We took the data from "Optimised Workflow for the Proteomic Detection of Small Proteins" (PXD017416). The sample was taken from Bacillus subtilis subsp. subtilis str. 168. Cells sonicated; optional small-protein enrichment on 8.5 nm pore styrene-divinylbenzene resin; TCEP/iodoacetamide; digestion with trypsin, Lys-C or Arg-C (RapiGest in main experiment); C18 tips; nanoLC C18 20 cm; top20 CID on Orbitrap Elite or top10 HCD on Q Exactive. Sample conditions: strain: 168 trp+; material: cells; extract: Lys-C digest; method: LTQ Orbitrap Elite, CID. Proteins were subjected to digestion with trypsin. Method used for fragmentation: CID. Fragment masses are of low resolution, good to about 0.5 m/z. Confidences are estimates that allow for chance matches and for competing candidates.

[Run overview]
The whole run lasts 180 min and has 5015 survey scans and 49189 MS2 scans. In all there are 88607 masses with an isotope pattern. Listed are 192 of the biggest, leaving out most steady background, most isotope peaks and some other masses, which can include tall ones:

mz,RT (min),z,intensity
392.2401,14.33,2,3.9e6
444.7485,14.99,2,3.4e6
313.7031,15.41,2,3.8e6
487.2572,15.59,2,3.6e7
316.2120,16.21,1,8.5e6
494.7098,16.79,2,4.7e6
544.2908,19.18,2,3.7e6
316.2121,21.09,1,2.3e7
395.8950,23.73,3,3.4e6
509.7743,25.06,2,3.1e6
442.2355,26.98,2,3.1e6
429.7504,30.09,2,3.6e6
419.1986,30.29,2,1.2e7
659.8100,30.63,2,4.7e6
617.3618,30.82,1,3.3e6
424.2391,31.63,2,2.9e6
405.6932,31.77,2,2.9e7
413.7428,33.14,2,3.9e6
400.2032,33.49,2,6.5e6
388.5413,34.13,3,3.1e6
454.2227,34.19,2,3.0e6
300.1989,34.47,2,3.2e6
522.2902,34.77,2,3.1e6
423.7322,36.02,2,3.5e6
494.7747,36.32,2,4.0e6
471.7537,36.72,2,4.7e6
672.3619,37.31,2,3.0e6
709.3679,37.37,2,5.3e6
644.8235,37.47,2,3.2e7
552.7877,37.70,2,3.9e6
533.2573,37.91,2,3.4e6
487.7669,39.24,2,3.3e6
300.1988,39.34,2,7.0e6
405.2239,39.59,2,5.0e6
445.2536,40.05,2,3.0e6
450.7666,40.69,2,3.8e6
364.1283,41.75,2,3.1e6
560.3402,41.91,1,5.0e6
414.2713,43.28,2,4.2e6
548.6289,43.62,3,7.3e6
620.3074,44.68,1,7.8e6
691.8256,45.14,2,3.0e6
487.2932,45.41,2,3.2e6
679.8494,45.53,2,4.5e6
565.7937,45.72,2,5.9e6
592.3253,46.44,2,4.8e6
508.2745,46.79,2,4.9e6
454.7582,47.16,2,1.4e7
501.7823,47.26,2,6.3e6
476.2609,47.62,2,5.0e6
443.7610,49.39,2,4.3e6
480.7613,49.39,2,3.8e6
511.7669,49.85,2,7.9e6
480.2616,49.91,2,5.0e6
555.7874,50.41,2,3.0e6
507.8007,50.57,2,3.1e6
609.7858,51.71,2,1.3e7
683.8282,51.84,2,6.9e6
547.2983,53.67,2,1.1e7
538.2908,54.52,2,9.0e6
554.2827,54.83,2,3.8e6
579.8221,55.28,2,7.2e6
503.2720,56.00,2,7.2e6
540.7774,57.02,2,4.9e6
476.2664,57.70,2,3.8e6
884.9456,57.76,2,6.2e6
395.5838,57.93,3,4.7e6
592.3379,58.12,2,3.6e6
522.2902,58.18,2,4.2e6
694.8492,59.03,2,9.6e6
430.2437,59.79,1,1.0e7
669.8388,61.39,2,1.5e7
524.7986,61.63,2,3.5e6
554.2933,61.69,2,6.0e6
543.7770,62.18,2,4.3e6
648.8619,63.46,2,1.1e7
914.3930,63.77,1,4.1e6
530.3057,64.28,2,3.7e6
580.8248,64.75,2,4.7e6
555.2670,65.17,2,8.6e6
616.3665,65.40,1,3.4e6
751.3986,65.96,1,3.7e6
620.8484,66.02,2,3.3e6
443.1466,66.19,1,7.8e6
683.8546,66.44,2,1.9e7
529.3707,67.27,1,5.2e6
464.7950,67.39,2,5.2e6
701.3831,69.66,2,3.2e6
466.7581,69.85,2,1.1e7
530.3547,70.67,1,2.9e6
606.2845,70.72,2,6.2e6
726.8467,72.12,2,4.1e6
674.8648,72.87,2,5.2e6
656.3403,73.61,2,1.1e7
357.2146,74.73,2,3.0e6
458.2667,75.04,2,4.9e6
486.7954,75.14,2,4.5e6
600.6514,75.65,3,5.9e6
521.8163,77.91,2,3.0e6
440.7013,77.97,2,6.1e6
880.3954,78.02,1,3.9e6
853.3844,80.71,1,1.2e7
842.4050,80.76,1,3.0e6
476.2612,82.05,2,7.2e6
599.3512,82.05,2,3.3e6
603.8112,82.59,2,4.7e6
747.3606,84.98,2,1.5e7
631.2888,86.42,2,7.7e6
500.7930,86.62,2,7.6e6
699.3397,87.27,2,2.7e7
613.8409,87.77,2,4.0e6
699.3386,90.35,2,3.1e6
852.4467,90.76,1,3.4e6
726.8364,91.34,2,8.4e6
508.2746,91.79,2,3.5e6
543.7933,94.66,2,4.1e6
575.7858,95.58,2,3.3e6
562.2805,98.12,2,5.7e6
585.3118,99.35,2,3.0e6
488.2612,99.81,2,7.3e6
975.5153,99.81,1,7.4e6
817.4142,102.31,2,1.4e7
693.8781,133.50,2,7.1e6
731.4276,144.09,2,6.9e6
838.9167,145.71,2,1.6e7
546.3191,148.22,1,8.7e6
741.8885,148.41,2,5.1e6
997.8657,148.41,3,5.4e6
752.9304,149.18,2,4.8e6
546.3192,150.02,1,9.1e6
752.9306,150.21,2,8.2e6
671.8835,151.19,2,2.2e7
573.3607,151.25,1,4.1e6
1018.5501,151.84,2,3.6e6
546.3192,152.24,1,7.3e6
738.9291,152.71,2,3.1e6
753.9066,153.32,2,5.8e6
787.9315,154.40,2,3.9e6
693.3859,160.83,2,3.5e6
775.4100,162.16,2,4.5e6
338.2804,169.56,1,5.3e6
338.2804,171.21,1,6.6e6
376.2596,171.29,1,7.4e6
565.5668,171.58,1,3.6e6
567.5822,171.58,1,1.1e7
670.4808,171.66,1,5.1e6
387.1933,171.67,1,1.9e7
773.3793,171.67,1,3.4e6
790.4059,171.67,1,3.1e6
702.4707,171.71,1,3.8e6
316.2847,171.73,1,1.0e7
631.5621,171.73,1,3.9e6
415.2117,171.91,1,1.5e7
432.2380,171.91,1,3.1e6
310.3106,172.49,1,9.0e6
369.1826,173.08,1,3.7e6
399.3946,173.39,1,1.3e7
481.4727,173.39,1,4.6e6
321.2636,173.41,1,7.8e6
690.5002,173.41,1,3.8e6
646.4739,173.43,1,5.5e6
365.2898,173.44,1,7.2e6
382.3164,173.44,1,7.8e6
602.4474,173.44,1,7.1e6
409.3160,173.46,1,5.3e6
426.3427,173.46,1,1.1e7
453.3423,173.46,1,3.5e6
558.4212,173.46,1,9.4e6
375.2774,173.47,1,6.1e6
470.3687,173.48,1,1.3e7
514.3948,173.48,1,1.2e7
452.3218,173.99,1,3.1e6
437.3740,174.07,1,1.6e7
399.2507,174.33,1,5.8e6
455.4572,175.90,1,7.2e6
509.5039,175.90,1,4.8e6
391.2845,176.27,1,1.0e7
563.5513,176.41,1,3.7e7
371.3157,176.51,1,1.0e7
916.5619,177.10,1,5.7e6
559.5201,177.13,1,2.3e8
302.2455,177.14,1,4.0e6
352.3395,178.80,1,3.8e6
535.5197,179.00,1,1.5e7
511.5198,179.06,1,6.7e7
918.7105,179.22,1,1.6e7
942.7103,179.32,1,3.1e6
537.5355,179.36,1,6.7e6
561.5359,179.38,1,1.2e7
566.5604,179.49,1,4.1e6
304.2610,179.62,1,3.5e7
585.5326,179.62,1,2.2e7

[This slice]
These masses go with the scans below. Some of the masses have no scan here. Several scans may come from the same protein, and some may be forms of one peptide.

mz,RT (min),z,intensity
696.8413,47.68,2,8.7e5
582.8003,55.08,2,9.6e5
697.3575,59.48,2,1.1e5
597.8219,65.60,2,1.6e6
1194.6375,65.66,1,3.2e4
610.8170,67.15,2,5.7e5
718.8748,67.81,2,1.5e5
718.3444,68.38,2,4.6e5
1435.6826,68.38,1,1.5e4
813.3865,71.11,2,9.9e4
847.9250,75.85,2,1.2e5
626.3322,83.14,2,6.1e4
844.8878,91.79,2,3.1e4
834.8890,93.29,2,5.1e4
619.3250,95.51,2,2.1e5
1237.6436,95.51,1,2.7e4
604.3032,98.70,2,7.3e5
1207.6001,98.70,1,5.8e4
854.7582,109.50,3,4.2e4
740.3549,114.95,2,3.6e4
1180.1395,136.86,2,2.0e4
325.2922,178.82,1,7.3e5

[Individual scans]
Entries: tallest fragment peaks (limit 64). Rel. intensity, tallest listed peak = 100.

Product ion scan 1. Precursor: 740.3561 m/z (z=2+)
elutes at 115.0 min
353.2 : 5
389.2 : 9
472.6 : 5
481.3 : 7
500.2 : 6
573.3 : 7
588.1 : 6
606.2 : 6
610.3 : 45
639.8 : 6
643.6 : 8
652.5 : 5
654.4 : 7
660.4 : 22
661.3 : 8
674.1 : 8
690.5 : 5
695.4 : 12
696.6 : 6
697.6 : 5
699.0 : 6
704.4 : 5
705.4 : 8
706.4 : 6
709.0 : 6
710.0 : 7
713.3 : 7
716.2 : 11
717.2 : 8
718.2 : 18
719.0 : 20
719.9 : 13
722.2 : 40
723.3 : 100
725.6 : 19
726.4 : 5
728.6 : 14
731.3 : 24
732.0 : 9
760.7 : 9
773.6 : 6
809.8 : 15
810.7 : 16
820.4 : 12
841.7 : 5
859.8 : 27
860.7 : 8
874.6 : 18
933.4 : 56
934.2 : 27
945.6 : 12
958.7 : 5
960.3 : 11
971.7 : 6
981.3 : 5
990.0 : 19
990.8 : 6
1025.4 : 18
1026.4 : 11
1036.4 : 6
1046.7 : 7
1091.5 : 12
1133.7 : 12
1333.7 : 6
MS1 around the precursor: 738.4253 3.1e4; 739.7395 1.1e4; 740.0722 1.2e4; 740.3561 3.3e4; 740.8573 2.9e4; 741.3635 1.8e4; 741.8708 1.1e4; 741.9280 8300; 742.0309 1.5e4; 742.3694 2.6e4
Peak assignments: y5 573.3, y6 +S 660.4, y8 +DV 874.6, y9 +A 945.6, y10 +T 1046.7, y11 +S 1133.7, b6 606.2, b8 +DV 820.4, b11 +SAI 1091.5, b13 +LE 1333.7, parent-H2O++ 731.3, y6 13C 661.3
Putative peptide: [Carbamyl]-DGMSTADVSAILEK
Match confidence: likely, 70%
Alternatives: -
Source protein: Uncharacterized protein YqzC (yqzC, O32023), if the peptide is right

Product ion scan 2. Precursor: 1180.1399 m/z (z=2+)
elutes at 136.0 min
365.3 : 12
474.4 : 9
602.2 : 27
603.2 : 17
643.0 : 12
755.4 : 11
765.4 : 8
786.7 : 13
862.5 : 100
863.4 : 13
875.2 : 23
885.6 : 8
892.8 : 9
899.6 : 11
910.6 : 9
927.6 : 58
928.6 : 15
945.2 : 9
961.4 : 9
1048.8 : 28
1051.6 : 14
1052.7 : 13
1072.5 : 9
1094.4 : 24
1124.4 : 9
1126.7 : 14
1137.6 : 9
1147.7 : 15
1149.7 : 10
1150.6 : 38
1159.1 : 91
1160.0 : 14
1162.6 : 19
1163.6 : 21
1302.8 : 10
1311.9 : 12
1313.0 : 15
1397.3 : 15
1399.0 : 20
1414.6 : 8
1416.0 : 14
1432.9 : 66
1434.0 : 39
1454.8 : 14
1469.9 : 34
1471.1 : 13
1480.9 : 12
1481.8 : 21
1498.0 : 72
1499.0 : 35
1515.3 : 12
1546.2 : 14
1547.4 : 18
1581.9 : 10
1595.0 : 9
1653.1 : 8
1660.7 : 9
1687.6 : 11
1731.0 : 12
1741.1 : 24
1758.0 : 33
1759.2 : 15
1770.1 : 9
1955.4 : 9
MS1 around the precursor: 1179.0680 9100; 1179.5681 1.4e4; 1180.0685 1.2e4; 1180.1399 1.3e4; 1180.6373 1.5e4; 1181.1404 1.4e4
Peak assignments: y5 602.2, y6 +Y 765.4, y7 +P 862.5, y8 +V 961.4, y10 +VS 1147.7, y13 +PST 1432.9, y20++ 1094.4, b8 927.6, b12 1311.9, b13 +S 1399.0, b14 +V 1498.0, b15 +P 1595.0, b16 +Y 1758.0, b8-NH3 910.6, b14-NH3 1480.9, b16-NH3 1741.1, a7 786.7, a8 899.6, y9 or b19-H2O++ 1048.8, y7 13C 863.4, b8 13C 928.6, y13 13C 1434.0, b14 13C 1499.0, b16 13C 1759.2
Putative peptide: [Carbamyl]-ETGRLTLLPSTVSVPYPVC[Carbamidomethyl]VK
Match confidence: long shot, 35%
Alternatives: -
Source protein: 6-phosphogluconolactonase (pgl, O34499), if the peptide is right

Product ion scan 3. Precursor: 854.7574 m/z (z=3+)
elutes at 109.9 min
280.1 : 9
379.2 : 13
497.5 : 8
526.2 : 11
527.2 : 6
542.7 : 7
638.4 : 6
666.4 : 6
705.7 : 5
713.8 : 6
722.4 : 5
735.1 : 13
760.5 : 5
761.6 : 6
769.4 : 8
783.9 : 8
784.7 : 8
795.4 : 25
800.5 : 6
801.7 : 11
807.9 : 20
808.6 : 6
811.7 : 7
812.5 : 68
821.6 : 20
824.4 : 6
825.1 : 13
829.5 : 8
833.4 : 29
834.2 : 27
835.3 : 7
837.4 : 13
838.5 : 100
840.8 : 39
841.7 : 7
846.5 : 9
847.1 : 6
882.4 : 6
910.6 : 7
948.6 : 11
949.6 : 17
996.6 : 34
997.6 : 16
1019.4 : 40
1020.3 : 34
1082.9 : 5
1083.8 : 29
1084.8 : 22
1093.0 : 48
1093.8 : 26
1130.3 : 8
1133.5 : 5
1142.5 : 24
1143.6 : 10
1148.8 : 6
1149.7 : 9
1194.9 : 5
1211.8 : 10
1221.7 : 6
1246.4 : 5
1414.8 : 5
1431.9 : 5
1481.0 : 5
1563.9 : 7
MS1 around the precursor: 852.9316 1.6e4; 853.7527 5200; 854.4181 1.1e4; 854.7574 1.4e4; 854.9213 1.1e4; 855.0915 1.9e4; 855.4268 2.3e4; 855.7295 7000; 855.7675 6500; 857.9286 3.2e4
Peak assignments: y8 800.5, y10 +PV 996.6, y12 +QS 1211.8, y15++ +GSL 735.1, y20++ 1019.4, y21++ +F 1093.0, y22++ +V 1142.5, y23+++ +H 807.9, b2 +[Carbamyl]-VH 280.1, b3 +V 379.2, b4 +F 526.2, b6 +PV 722.4, b7-NH3 833.4, y11 or y21-H2O++ 1083.8, y10 13C 997.6
Putative peptide: [Carbamyl]-VHVFPVQEDGSLQSPVSEAAHTGK
Match confidence: long shot, 35%
Alternatives: -
Source protein: 6-phosphogluconolactonase (pgl, O34499), if the peptide is right

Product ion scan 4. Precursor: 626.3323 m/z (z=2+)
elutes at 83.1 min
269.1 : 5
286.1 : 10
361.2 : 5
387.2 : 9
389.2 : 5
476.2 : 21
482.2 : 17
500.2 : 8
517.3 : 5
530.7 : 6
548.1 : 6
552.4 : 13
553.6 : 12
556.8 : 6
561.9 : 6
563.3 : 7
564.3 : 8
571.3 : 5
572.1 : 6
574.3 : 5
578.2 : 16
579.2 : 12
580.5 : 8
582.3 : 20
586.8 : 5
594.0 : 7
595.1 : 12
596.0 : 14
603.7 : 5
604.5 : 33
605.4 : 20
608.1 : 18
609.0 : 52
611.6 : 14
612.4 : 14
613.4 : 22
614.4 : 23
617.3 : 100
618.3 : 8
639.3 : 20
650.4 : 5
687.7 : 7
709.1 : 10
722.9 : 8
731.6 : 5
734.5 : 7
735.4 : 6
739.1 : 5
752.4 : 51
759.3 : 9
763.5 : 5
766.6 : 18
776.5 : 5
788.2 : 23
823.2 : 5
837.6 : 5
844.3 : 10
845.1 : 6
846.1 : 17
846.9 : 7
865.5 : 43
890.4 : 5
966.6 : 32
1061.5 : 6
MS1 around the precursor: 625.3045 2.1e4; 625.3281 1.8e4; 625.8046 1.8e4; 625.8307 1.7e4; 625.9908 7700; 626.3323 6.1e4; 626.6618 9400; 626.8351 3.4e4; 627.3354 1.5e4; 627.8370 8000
Peak assignments: y3 +IEK 389.2, y4 +S 476.2, y5 +Y 639.3, y6 +L 752.4, y7 +I 865.5, y8 +T 966.6, b2 +[Carbamidomethyl]-NN 286.1, b3 +T 387.2, b4 +I 500.2, b5 +L 613.4, b6 +Y 776.5, y6-H2O 734.5, b2-NH3 269.1, b4-H2O 482.2, b6-NH3 759.3, parent-H2O++ 617.3
Putative peptide: [Carbamidomethyl]-NNTILYSIEK
Match confidence: toss-up, 60%
Alternatives: -
Source protein: 6-phosphogluconolactonase (pgl, O34499), if the peptide is right

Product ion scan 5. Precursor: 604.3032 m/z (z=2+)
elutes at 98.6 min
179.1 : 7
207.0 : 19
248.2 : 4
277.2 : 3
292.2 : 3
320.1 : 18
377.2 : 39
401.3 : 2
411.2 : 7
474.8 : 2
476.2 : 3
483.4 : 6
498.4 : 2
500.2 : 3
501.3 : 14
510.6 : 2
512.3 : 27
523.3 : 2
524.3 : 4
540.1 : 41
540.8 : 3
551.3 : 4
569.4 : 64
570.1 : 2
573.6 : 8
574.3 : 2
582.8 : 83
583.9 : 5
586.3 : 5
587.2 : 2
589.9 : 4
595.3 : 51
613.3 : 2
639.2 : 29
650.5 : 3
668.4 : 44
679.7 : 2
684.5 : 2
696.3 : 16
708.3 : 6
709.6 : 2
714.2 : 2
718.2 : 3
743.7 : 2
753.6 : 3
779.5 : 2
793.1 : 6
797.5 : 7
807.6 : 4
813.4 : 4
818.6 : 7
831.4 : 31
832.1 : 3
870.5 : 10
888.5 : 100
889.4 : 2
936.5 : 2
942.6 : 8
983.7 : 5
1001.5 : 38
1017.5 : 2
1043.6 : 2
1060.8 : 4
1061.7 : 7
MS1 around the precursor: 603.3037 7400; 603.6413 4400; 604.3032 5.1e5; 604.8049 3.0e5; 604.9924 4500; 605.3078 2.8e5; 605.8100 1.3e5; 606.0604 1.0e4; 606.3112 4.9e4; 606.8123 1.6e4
Peak assignments: y2 +TK 248.2, y3 +Y 411.2, y4 +T 512.3, y5 +G 569.4, y6 +V 668.4, y7 +Y 831.4, y8 +G 888.5, y9 +I 1001.5, y9++ 501.3, b1 +[Carbamyl]-Y 207.0, b2 +I 320.1, b3 +G 377.2, b4 +Y 540.1, b5 +V 639.2, b6 +G 696.3, b7 +T 797.5, y5-H2O 551.3, y7-H2O 813.4, y8-H2O 870.5, b8-H2O 942.6, a1 179.1, a2 292.2, parent-H2O++ 595.3, y8 13C 889.4
Putative peptide: [Carbamyl]-YIGYVGTYTK
Match confidence: very likely, 90%
Alternatives: -
Source protein: 6-phosphogluconolactonase (pgl, O34499)

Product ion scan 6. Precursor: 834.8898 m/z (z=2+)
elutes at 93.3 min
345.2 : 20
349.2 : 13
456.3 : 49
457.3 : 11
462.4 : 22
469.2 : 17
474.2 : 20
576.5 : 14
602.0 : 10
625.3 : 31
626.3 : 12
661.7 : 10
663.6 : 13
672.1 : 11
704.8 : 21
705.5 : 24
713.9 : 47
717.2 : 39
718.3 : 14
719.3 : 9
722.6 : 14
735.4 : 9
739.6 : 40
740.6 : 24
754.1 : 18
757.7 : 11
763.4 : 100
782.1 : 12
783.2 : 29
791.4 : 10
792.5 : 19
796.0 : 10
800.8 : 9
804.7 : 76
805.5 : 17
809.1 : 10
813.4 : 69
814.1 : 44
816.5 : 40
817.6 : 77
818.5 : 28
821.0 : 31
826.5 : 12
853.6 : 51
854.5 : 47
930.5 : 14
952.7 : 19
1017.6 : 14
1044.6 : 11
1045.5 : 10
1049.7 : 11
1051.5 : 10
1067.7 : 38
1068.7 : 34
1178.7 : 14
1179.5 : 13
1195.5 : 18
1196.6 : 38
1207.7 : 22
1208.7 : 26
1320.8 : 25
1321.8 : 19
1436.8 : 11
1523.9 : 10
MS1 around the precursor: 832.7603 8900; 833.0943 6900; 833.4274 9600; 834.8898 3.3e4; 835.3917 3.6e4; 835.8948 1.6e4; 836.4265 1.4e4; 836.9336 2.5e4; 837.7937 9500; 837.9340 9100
Peak assignments: y3 +DSK 349.2, y4 +L 462.4, y5 +Y 625.3, y6 +N 739.6, y7 +N 853.6, y8 +V 952.7, y9 +D 1067.7, b3 +[Carbamyl]-TVT 345.2, b7 816.5, b8 +N 930.5, b9 +N 1044.6, b10 +Y 1207.7, b11 +L 1320.8, y10-NH3 1178.7, b4-H2O 456.3, b4-H2O 13C 457.3, y5 13C 626.3, y6 13C 740.6, b11 13C 1321.8
Putative peptide: [Carbamyl]-TVTEQDVNNYLDSK
Match confidence: very likely, 90%
Alternatives: -
Source protein: Uncharacterized protein YqzC (yqzC, O32023)

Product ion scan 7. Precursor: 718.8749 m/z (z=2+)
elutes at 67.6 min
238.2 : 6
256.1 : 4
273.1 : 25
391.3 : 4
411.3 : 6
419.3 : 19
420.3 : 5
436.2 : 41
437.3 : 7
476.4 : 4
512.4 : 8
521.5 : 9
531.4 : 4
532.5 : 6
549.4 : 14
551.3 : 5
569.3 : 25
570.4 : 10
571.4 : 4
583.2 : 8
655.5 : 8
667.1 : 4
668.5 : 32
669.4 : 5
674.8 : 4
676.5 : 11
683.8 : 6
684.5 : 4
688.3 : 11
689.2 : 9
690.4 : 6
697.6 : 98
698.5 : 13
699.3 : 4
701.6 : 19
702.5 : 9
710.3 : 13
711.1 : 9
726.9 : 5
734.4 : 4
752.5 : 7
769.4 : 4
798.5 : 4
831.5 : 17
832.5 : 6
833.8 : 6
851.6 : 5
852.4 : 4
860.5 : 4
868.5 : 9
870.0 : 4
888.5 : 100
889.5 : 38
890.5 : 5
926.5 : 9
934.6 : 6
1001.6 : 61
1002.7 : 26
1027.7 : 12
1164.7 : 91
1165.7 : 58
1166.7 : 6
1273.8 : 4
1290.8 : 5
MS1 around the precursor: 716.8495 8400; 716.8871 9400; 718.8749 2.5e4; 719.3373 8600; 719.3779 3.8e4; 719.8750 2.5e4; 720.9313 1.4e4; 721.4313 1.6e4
Compared with scan 5, the neutral mass is about 229.14 Da heavier. The peaks in common include scan 5's y3, y4, y5, y6, y7, y8 and y9. Moved by the same mass: scan 5's b1 to 436.2 (b3 here), b2 to 549.4 (b4 here), b4 to 769.4 (b6 here), b5 to 868.5 (b7 here).
Peak assignments: y3 +YTK 411.3, y4 +T 512.4, y5 +G 569.3, y6 +V 668.5, y7 +Y 831.5, y8 +G 888.5, y9 +I 1001.6, y10 +Y 1164.7, y10++ 583.2, b2 +[Carbamyl]-TK 273.1, b3 +Y 436.2, b4 +I 549.4, b6 +GY 769.4, b7 +V 868.5, b11 1290.8, y5-H2O 551.3, b2-NH3 256.1, b3-NH3 419.3, b4-H2O 531.4, b4-NH3 532.5, b6-NH3 752.5, b7-NH3 851.6, b11-NH3 1273.8, a4 521.5, parent-H2O++ 710.3, b3-NH3 13C 420.3, b3 13C 437.3, y5 13C 570.4, y6 13C 669.4, y7 13C 832.5, y8 13C 889.5, y9 13C 1002.7, y10 13C 1165.7
Putative peptide: [Carbamyl]-TKYIGYVGTYTK
Match confidence: toss-up, 60%
Alternatives: TK[Carbamyl]YIGYVGTYTK (long shot, 25%)
Source protein: 6-phosphogluconolactonase (pgl, O34499)

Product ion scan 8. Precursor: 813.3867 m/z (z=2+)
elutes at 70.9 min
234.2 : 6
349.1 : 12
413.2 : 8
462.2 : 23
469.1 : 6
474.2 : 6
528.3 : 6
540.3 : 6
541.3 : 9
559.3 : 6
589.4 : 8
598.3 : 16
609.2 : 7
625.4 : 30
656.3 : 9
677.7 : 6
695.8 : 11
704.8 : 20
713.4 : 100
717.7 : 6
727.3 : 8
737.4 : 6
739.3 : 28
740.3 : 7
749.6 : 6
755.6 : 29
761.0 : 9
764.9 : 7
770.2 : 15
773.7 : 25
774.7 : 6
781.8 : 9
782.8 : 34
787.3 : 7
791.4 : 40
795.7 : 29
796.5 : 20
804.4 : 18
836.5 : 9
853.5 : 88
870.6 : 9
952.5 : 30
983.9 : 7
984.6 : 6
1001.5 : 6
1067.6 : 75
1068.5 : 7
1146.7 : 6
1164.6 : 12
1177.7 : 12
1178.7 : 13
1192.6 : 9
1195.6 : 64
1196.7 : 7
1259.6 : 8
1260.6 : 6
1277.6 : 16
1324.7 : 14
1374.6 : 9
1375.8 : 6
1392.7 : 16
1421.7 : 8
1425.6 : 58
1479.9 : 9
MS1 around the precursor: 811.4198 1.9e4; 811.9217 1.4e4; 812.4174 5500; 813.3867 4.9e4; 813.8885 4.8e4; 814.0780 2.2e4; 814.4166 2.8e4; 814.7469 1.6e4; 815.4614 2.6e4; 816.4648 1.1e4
Against scan 6, this peptide measures about 43.01 Da lighter. Recurring here: scan 6's y3, y4, y5, y6, y7, y8 and y9. Shifted by that mass: that scan's b9 to 1001.5, b10 to 1164.6, b11 to 1277.6.
Peak assignments: y2 +SK 234.2, y3 +D 349.1, y4 +L 462.2, y5 +Y 625.4, y6 +N 739.3, y7 +N 853.5, y8 +V 952.5, y9 +D 1067.6, y10 +Q 1195.6, y10++ 598.3, y11 +E 1324.7, y12 +T 1425.6, y12++ 713.4, b5 559.3, b9 1001.5, b10 +Y 1164.6, b11 +L 1277.6, b12 +D 1392.7, y7-NH3 836.5, y10-H2O++ 589.4, b4-H2O 413.2, b5-H2O 541.3, b6-H2O 656.3, b9-NH3 984.6, b10-H2O 1146.7, b11-H2O 1259.6, b12-H2O 1374.6, parent-H2O++ 804.4, y6 13C 740.3, y9 13C 1068.5, y10 13C 1196.7
Putative peptide: TVTEQDVNNYLDSK
Match confidence: near certain, 99%
Alternatives: -
Source protein: Uncharacterized protein YqzC (yqzC, O32023)

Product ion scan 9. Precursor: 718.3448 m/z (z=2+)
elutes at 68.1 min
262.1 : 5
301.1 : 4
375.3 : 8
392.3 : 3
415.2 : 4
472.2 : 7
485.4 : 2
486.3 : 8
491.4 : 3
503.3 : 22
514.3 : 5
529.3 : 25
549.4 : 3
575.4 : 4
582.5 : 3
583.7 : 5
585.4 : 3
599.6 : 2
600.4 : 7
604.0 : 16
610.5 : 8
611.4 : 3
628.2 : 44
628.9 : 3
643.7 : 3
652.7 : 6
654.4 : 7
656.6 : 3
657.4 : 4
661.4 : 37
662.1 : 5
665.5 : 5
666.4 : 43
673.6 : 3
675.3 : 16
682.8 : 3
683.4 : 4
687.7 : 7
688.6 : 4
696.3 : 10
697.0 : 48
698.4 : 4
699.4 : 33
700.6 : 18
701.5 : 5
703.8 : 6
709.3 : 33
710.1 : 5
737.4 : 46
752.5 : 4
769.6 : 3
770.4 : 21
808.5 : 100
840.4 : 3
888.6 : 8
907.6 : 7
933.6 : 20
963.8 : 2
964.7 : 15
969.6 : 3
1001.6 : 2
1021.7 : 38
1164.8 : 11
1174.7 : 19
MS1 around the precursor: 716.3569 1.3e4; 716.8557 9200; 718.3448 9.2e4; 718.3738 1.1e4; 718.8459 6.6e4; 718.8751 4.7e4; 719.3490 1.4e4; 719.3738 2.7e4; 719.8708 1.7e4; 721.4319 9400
Peak assignments: y2 +DK 262.1, y3 +I 375.3, y4 +Q 503.3, y5 +Y 666.4, y6 +A 737.4, y7 +A 808.5, y8 +V 907.6, y9 +G 964.7, y10 +G 1021.7, y11++ +Q 575.4, y12++ +G 604.0, y13++ +D 661.4, b4 415.2, b5 +G 472.2, b6 +G 529.3, b7 +V 628.2, b8 +A 699.4, b9 +A 770.4, b10 +Y 933.6, b12 +QI 1174.7, y4-H2O 485.4, y4-NH3 486.3, a7 600.4, parent-H2O++ 709.3, b8 13C 700.6
Putative peptide: [Carbamyl]-ADGQGGVAAYQIDK
Match confidence: very likely, 85%
Alternatives: -
Source protein: 6-phosphogluconolactonase (pgl, O34499)

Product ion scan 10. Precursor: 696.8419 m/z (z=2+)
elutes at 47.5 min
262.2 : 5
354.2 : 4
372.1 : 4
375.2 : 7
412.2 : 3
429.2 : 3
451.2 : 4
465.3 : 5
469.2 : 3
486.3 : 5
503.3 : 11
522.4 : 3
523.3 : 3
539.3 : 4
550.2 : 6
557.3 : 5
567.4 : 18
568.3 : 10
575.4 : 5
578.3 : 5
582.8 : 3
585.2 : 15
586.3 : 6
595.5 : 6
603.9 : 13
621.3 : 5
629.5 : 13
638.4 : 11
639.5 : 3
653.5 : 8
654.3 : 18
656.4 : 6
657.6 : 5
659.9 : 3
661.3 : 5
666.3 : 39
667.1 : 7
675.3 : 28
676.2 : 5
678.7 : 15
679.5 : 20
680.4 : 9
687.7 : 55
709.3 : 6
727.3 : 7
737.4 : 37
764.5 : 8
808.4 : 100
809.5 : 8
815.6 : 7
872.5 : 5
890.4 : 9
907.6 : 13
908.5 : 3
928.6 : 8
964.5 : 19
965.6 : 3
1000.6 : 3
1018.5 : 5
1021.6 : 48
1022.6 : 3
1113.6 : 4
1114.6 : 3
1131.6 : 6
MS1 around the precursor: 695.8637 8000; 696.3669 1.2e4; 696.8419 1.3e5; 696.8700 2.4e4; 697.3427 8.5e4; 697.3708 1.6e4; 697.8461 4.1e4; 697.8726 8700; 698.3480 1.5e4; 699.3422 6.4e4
Relative to scan 9, this peptide measures about 43.01 Da lighter. The peaks in common include that scan's y5, y6, y7, y8, y9, y10, y11++ and y12++. Shifted by that mass: scan 9's b4 to 372.1, b5 to 429.2, b7 to 585.2, b8 to 656.4, b9 to 727.3.
Peak assignments: y2 +DK 262.2, y3 +I 375.2, y4 +Q 503.3, y5 +Y 666.3, y6 +A 737.4, y7 +A 808.4, y8 +V 907.6, y9 +G 964.5, y10 +G 1021.6, y11++ +Q 575.4, y12++ +G 603.9, b4 372.1, b5 +G 429.2, b7 +GV 585.2, b8 +A 656.4, b9 +A 727.3, b10 +Y 890.4, b11 +Q 1018.5, b4-H2O 354.2, b5-NH3 412.2, b6-NH3 469.2, b8-H2O 638.4, b9-H2O 709.3, b11-H2O 1000.6, b12-H2O 1113.6, a7 557.3, parent-H2O++ 687.7, b7 13C 586.3, b8-H2O 13C 639.5, y7 13C 809.5, y8 13C 908.5, y9 13C 965.6, y10 13C 1022.6
Putative peptide: ADGQGGVAAYQIDK
Match confidence: near certain, 99%
Alternatives: -
Source protein: 6-phosphogluconolactonase (pgl, O34499)

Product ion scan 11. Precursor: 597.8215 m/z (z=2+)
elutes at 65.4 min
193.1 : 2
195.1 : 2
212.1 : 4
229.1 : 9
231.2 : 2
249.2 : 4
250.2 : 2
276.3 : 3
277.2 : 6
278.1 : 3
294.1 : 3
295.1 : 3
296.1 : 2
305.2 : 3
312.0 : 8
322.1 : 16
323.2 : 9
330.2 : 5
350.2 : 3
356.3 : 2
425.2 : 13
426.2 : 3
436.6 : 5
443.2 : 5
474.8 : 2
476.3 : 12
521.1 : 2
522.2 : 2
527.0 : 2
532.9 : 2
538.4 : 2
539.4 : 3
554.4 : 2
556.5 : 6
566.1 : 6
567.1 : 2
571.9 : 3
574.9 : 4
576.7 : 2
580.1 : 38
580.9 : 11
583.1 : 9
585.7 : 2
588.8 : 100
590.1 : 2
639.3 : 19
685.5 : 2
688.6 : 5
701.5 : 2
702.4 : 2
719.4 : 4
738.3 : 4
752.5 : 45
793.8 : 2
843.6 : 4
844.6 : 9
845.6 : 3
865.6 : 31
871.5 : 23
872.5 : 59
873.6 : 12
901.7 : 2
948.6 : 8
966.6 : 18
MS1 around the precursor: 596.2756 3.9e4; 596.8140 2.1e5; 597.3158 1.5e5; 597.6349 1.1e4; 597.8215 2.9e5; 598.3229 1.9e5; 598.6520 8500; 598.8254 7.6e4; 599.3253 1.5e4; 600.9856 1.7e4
Peak assignments: y2 +EK 276.3, y4 +SI 476.3, y5 +Y 639.3, y6 +L 752.5, y7 +I 865.6, y8 +T 966.6, b2 +NN 229.1, b3 +T 330.2, b4 +I 443.2, b5 +L 556.5, b6 +Y 719.4, y8-H2O 948.6, b2-NH3 212.1, b3-H2O 312.0, b4-H2O 425.2, b5-NH3 539.4, b6-H2O 701.5, parent-H2O++ 588.8
Putative peptide: NNTILYSIEK
Match confidence: near certain, 99%
Alternatives: -
Source protein: 6-phosphogluconolactonase (pgl, O34499)

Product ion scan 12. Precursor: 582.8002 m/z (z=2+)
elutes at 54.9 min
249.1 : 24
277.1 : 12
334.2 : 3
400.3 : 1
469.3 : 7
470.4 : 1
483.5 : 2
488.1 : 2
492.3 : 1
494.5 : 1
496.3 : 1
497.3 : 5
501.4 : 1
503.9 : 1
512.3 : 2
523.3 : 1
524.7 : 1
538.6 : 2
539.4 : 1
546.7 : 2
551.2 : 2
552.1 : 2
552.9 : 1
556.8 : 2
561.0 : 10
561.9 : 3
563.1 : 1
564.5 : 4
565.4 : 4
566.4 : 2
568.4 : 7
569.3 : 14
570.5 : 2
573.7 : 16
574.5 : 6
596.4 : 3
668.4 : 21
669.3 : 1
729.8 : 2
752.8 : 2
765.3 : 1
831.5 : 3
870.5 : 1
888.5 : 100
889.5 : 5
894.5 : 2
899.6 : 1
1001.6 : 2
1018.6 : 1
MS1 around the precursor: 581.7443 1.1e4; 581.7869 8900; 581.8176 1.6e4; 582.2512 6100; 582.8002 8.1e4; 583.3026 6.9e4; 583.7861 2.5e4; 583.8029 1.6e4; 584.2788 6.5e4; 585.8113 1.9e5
Against scan 5, the neutral mass is about 43.01 Da lighter. The peaks in common include that scan's y5, y6, y7 and y8. Moved by the same mass: that scan's b2 to 277.1, b3 to 334.2, b4 to 497.3, b5 to 596.4.
Peak assignments: y5 569.3, y6 +V 668.4, y7 +Y 831.5, y8 +G 888.5, b2 +YI 277.1, b3 +G 334.2, b4 +Y 497.3, b5 +V 596.4, a2 249.1, a4 469.3, a5 568.4, parent-H2O++ 573.7, y6 13C 669.3
Putative peptide: YIGYVGTYTK
Match confidence: near certain, 99%
Alternatives: -
Source protein: 6-phosphogluconolactonase (pgl, O34499)

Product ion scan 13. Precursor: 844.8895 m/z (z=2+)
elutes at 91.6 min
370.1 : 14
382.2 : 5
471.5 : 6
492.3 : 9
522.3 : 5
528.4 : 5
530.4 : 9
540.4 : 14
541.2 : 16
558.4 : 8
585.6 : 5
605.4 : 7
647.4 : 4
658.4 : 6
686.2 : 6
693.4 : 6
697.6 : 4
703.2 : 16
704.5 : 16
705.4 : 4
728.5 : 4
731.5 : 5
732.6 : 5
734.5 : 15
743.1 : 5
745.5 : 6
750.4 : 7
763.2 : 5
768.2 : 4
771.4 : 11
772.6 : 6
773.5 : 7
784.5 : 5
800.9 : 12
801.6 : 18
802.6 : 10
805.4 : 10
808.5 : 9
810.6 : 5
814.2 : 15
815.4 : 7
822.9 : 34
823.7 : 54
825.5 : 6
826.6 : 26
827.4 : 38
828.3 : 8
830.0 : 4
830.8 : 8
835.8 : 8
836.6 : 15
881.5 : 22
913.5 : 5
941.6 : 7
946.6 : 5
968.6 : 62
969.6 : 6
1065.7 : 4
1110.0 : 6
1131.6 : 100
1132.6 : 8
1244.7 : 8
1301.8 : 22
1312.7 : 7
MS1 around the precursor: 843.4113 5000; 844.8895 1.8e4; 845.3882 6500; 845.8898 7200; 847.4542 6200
Peak assignments: y4 492.3, y5 +L 605.4, y6 +E 734.5, y7 +F 881.5, y8 +S 968.6, y9 +Y 1131.6, y10 +I 1244.7, y11 +G 1301.8, b6 558.4, b8 +YS 808.5, b12 1312.7, b6-H2O 540.4, a6 530.4, parent-H2O++ 835.8, y8 13C 969.6, y9 13C 1132.6
Putative peptide: [Carbamidomethyl]-GGSEGIYSFELDTEK
Match confidence: long shot, 25%
Alternatives: -
Source protein: 6-phosphogluconolactonase (pgl, O34499), if the peptide is right

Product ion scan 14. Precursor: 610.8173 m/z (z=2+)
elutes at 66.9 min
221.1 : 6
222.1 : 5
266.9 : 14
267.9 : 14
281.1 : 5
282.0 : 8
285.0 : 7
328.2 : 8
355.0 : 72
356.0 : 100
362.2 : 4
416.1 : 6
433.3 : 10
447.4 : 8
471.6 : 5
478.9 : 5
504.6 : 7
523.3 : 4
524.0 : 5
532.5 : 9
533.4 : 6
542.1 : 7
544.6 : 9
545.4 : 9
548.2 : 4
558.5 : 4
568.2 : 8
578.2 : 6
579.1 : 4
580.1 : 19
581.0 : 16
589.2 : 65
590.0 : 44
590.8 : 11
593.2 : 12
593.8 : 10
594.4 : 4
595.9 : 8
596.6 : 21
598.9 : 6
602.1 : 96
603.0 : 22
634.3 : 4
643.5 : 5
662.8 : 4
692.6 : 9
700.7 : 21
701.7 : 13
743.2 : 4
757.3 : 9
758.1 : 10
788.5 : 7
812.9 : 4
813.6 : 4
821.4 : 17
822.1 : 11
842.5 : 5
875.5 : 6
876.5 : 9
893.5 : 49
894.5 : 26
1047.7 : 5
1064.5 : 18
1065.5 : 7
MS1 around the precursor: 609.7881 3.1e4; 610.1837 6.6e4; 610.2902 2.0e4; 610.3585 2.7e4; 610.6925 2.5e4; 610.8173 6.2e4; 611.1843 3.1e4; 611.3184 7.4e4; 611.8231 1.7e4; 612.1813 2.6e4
Peak assignments: y3 +TNK 362.2, y4 +A 433.3, y5 +V 532.5, y5++ 266.9, y8 +PTY 893.5, y8++ 447.4, y10 +GN 1064.5, b3 +[Carbamyl]-LGN 328.2, b7 788.5, y8-H2O 875.5, y8-NH3 876.5, b8-NH3 842.5, parent-H2O++ 602.1, y8 13C 894.5, y10 13C 1065.5
Putative peptide: [Carbamyl]-LGNPTYVATNK
Match confidence: likely, 75%
Alternatives: -
Source protein: 6-phosphogluconolactonase (pgl, O34499), if the peptide is right

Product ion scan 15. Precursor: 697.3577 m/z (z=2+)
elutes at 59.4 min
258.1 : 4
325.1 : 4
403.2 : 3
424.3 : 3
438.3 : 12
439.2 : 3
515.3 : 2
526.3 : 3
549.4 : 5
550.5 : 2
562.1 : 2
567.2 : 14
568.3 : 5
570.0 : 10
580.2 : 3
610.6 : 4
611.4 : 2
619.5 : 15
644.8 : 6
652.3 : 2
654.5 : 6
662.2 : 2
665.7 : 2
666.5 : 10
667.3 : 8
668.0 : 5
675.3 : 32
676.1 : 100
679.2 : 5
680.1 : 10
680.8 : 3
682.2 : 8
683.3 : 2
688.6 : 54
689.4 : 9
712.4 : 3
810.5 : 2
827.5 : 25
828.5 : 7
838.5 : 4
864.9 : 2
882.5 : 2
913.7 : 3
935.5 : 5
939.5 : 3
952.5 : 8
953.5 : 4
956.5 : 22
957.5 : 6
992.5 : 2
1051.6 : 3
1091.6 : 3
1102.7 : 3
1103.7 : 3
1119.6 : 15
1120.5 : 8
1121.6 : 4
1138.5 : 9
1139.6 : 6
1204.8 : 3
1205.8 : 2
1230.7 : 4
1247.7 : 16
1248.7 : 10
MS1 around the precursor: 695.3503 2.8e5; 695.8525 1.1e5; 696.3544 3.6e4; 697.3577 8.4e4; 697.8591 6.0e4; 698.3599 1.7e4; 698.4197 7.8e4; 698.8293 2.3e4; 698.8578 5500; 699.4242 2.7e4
Peak assignments: y3 +YQK 438.3, y4 +E 567.2, y5 +D 682.2, y6 +R 838.5, y7 +N 952.5, y8 +V 1051.6, y8++ 526.3, y9 +S 1138.5, y9++ 570.0, y10++ +V 619.5, b6 712.4, b7 +D 827.5, b8 +E 956.5, b9 +Y 1119.6, b10 +Q 1247.7, y2-NH3 258.1, y4-H2O 549.4, y7-NH3 935.5, b3-H2O 325.1, b4-H2O 424.3, b7-NH3 810.5, b8-NH3 939.5, a9 1091.6, parent-H2O++ 688.6, y3 13C 439.2, y4-H2O 13C 550.5, y4 13C 568.3, y5 13C 683.3, b7 13C 828.5, y7 13C 953.5, b8 13C 957.5, y9 13C 1139.6, b10 13C 1248.7
Putative peptide: [Carbamyl]-LVSVNRDEYQK
Match confidence: very likely, 90%
Alternatives: -
Source protein: Uncharacterized protein YqzC (yqzC, O32023)

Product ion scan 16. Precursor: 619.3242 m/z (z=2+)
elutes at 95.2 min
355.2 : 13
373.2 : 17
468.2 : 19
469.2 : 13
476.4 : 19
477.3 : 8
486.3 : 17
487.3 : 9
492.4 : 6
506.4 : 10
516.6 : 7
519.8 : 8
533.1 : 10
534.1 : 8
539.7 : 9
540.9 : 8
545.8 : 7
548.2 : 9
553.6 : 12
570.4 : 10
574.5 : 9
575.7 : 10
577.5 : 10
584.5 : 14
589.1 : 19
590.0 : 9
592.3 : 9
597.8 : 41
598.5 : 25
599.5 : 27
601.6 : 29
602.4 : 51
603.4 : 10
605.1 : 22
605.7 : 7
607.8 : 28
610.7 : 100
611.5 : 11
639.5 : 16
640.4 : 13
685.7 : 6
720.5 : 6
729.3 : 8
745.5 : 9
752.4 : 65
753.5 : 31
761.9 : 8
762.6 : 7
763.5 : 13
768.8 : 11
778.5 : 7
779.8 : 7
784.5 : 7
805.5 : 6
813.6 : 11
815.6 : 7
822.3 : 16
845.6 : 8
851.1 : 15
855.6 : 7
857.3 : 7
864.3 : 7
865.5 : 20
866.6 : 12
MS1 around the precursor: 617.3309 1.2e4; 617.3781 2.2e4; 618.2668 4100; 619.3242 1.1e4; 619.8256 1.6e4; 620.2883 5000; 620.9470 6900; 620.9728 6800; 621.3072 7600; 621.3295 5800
Relative to scan 11, this peptide measures about 43.01 Da heavier. Shared peaks include scan 11's y4, y5, y6 and y7. Shifted by that mass: scan 11's b3 to 373.2, b4 to 486.3.
Peak assignments: y4 476.4, y5 +Y 639.5, y6 +L 752.4, y7 +I 865.5, b3 +[Carbamyl]-NNT 373.2, b4 +I 486.3, b3-H2O 355.2, b4-H2O 468.2, parent-H2O++ 610.7, y4 13C 477.3, y6 13C 753.5, y7 13C 866.6
Putative peptide: [Carbamyl]-NNTILYSIEK
Match confidence: very likely, 90%
Alternatives: -
Source protein: 6-phosphogluconolactonase (pgl, O34499)

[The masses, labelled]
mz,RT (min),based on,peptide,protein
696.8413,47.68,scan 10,ADGQGGVAAYQIDK,pgl
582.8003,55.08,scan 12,YIGYVGTYTK,pgl
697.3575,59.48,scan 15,[Carbamyl]-LVSVNRDEYQK,yqzC
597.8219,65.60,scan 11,NNTILYSIEK,pgl
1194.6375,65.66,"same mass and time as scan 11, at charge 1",NNTILYSIEK,pgl
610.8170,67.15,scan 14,[Carbamyl]-LGNPTYVATNK (uncertain),"pgl, if the peptide is right"
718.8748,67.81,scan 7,[Carbamyl]-TKYIGYVGTYTK (site uncertain),pgl
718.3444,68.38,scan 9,[Carbamyl]-ADGQGGVAAYQIDK,pgl
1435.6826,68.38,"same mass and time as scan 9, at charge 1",[Carbamyl]-ADGQGGVAAYQIDK,pgl
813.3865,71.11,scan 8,TVTEQDVNNYLDSK,yqzC
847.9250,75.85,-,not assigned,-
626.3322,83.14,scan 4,[Carbamidomethyl]-NNTILYSIEK (uncertain),"pgl, if the peptide is right"
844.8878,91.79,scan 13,[Carbamidomethyl]-GGSEGIYSFELDTEK (only a guess),"pgl, if the peptide is right"
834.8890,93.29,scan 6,[Carbamyl]-TVTEQDVNNYLDSK,yqzC
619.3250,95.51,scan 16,[Carbamyl]-NNTILYSIEK,pgl
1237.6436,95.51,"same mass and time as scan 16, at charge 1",[Carbamyl]-NNTILYSIEK,pgl
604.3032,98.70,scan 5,[Carbamyl]-YIGYVGTYTK,pgl
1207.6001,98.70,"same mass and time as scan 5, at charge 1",[Carbamyl]-YIGYVGTYTK,pgl
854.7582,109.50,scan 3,[Carbamyl]-VHVFPVQEDGSLQSPVSEAAHTGK (only a guess),"pgl, if the peptide is right"
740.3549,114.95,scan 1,[Carbamyl]-DGMSTADVSAILEK (uncertain),"yqzC, if the peptide is right"
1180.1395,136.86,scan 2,[Carbamyl]-ETGRLTLLPSTVSVPYPVC[Carbamidomethyl]VK (only a guess),"pgl, if the peptide is right"
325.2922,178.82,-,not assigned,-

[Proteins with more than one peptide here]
- Scans 5, 7, 9, 10, 11, 12 and 16: 4 peptides of 6-phosphogluconolactonase (pgl, O34499). These scans cover residues 2-13 and 51-74 of its 349 residues. Scans 2, 3, 4, 13 and 14 may belong here too.
- Scans 6, 8 and 15: 2 peptides of Uncharacterized protein YqzC (yqzC, O32023). These scans cover residues 40-53 and 55-65 of its 154 residues. Scan 1 may belong here too.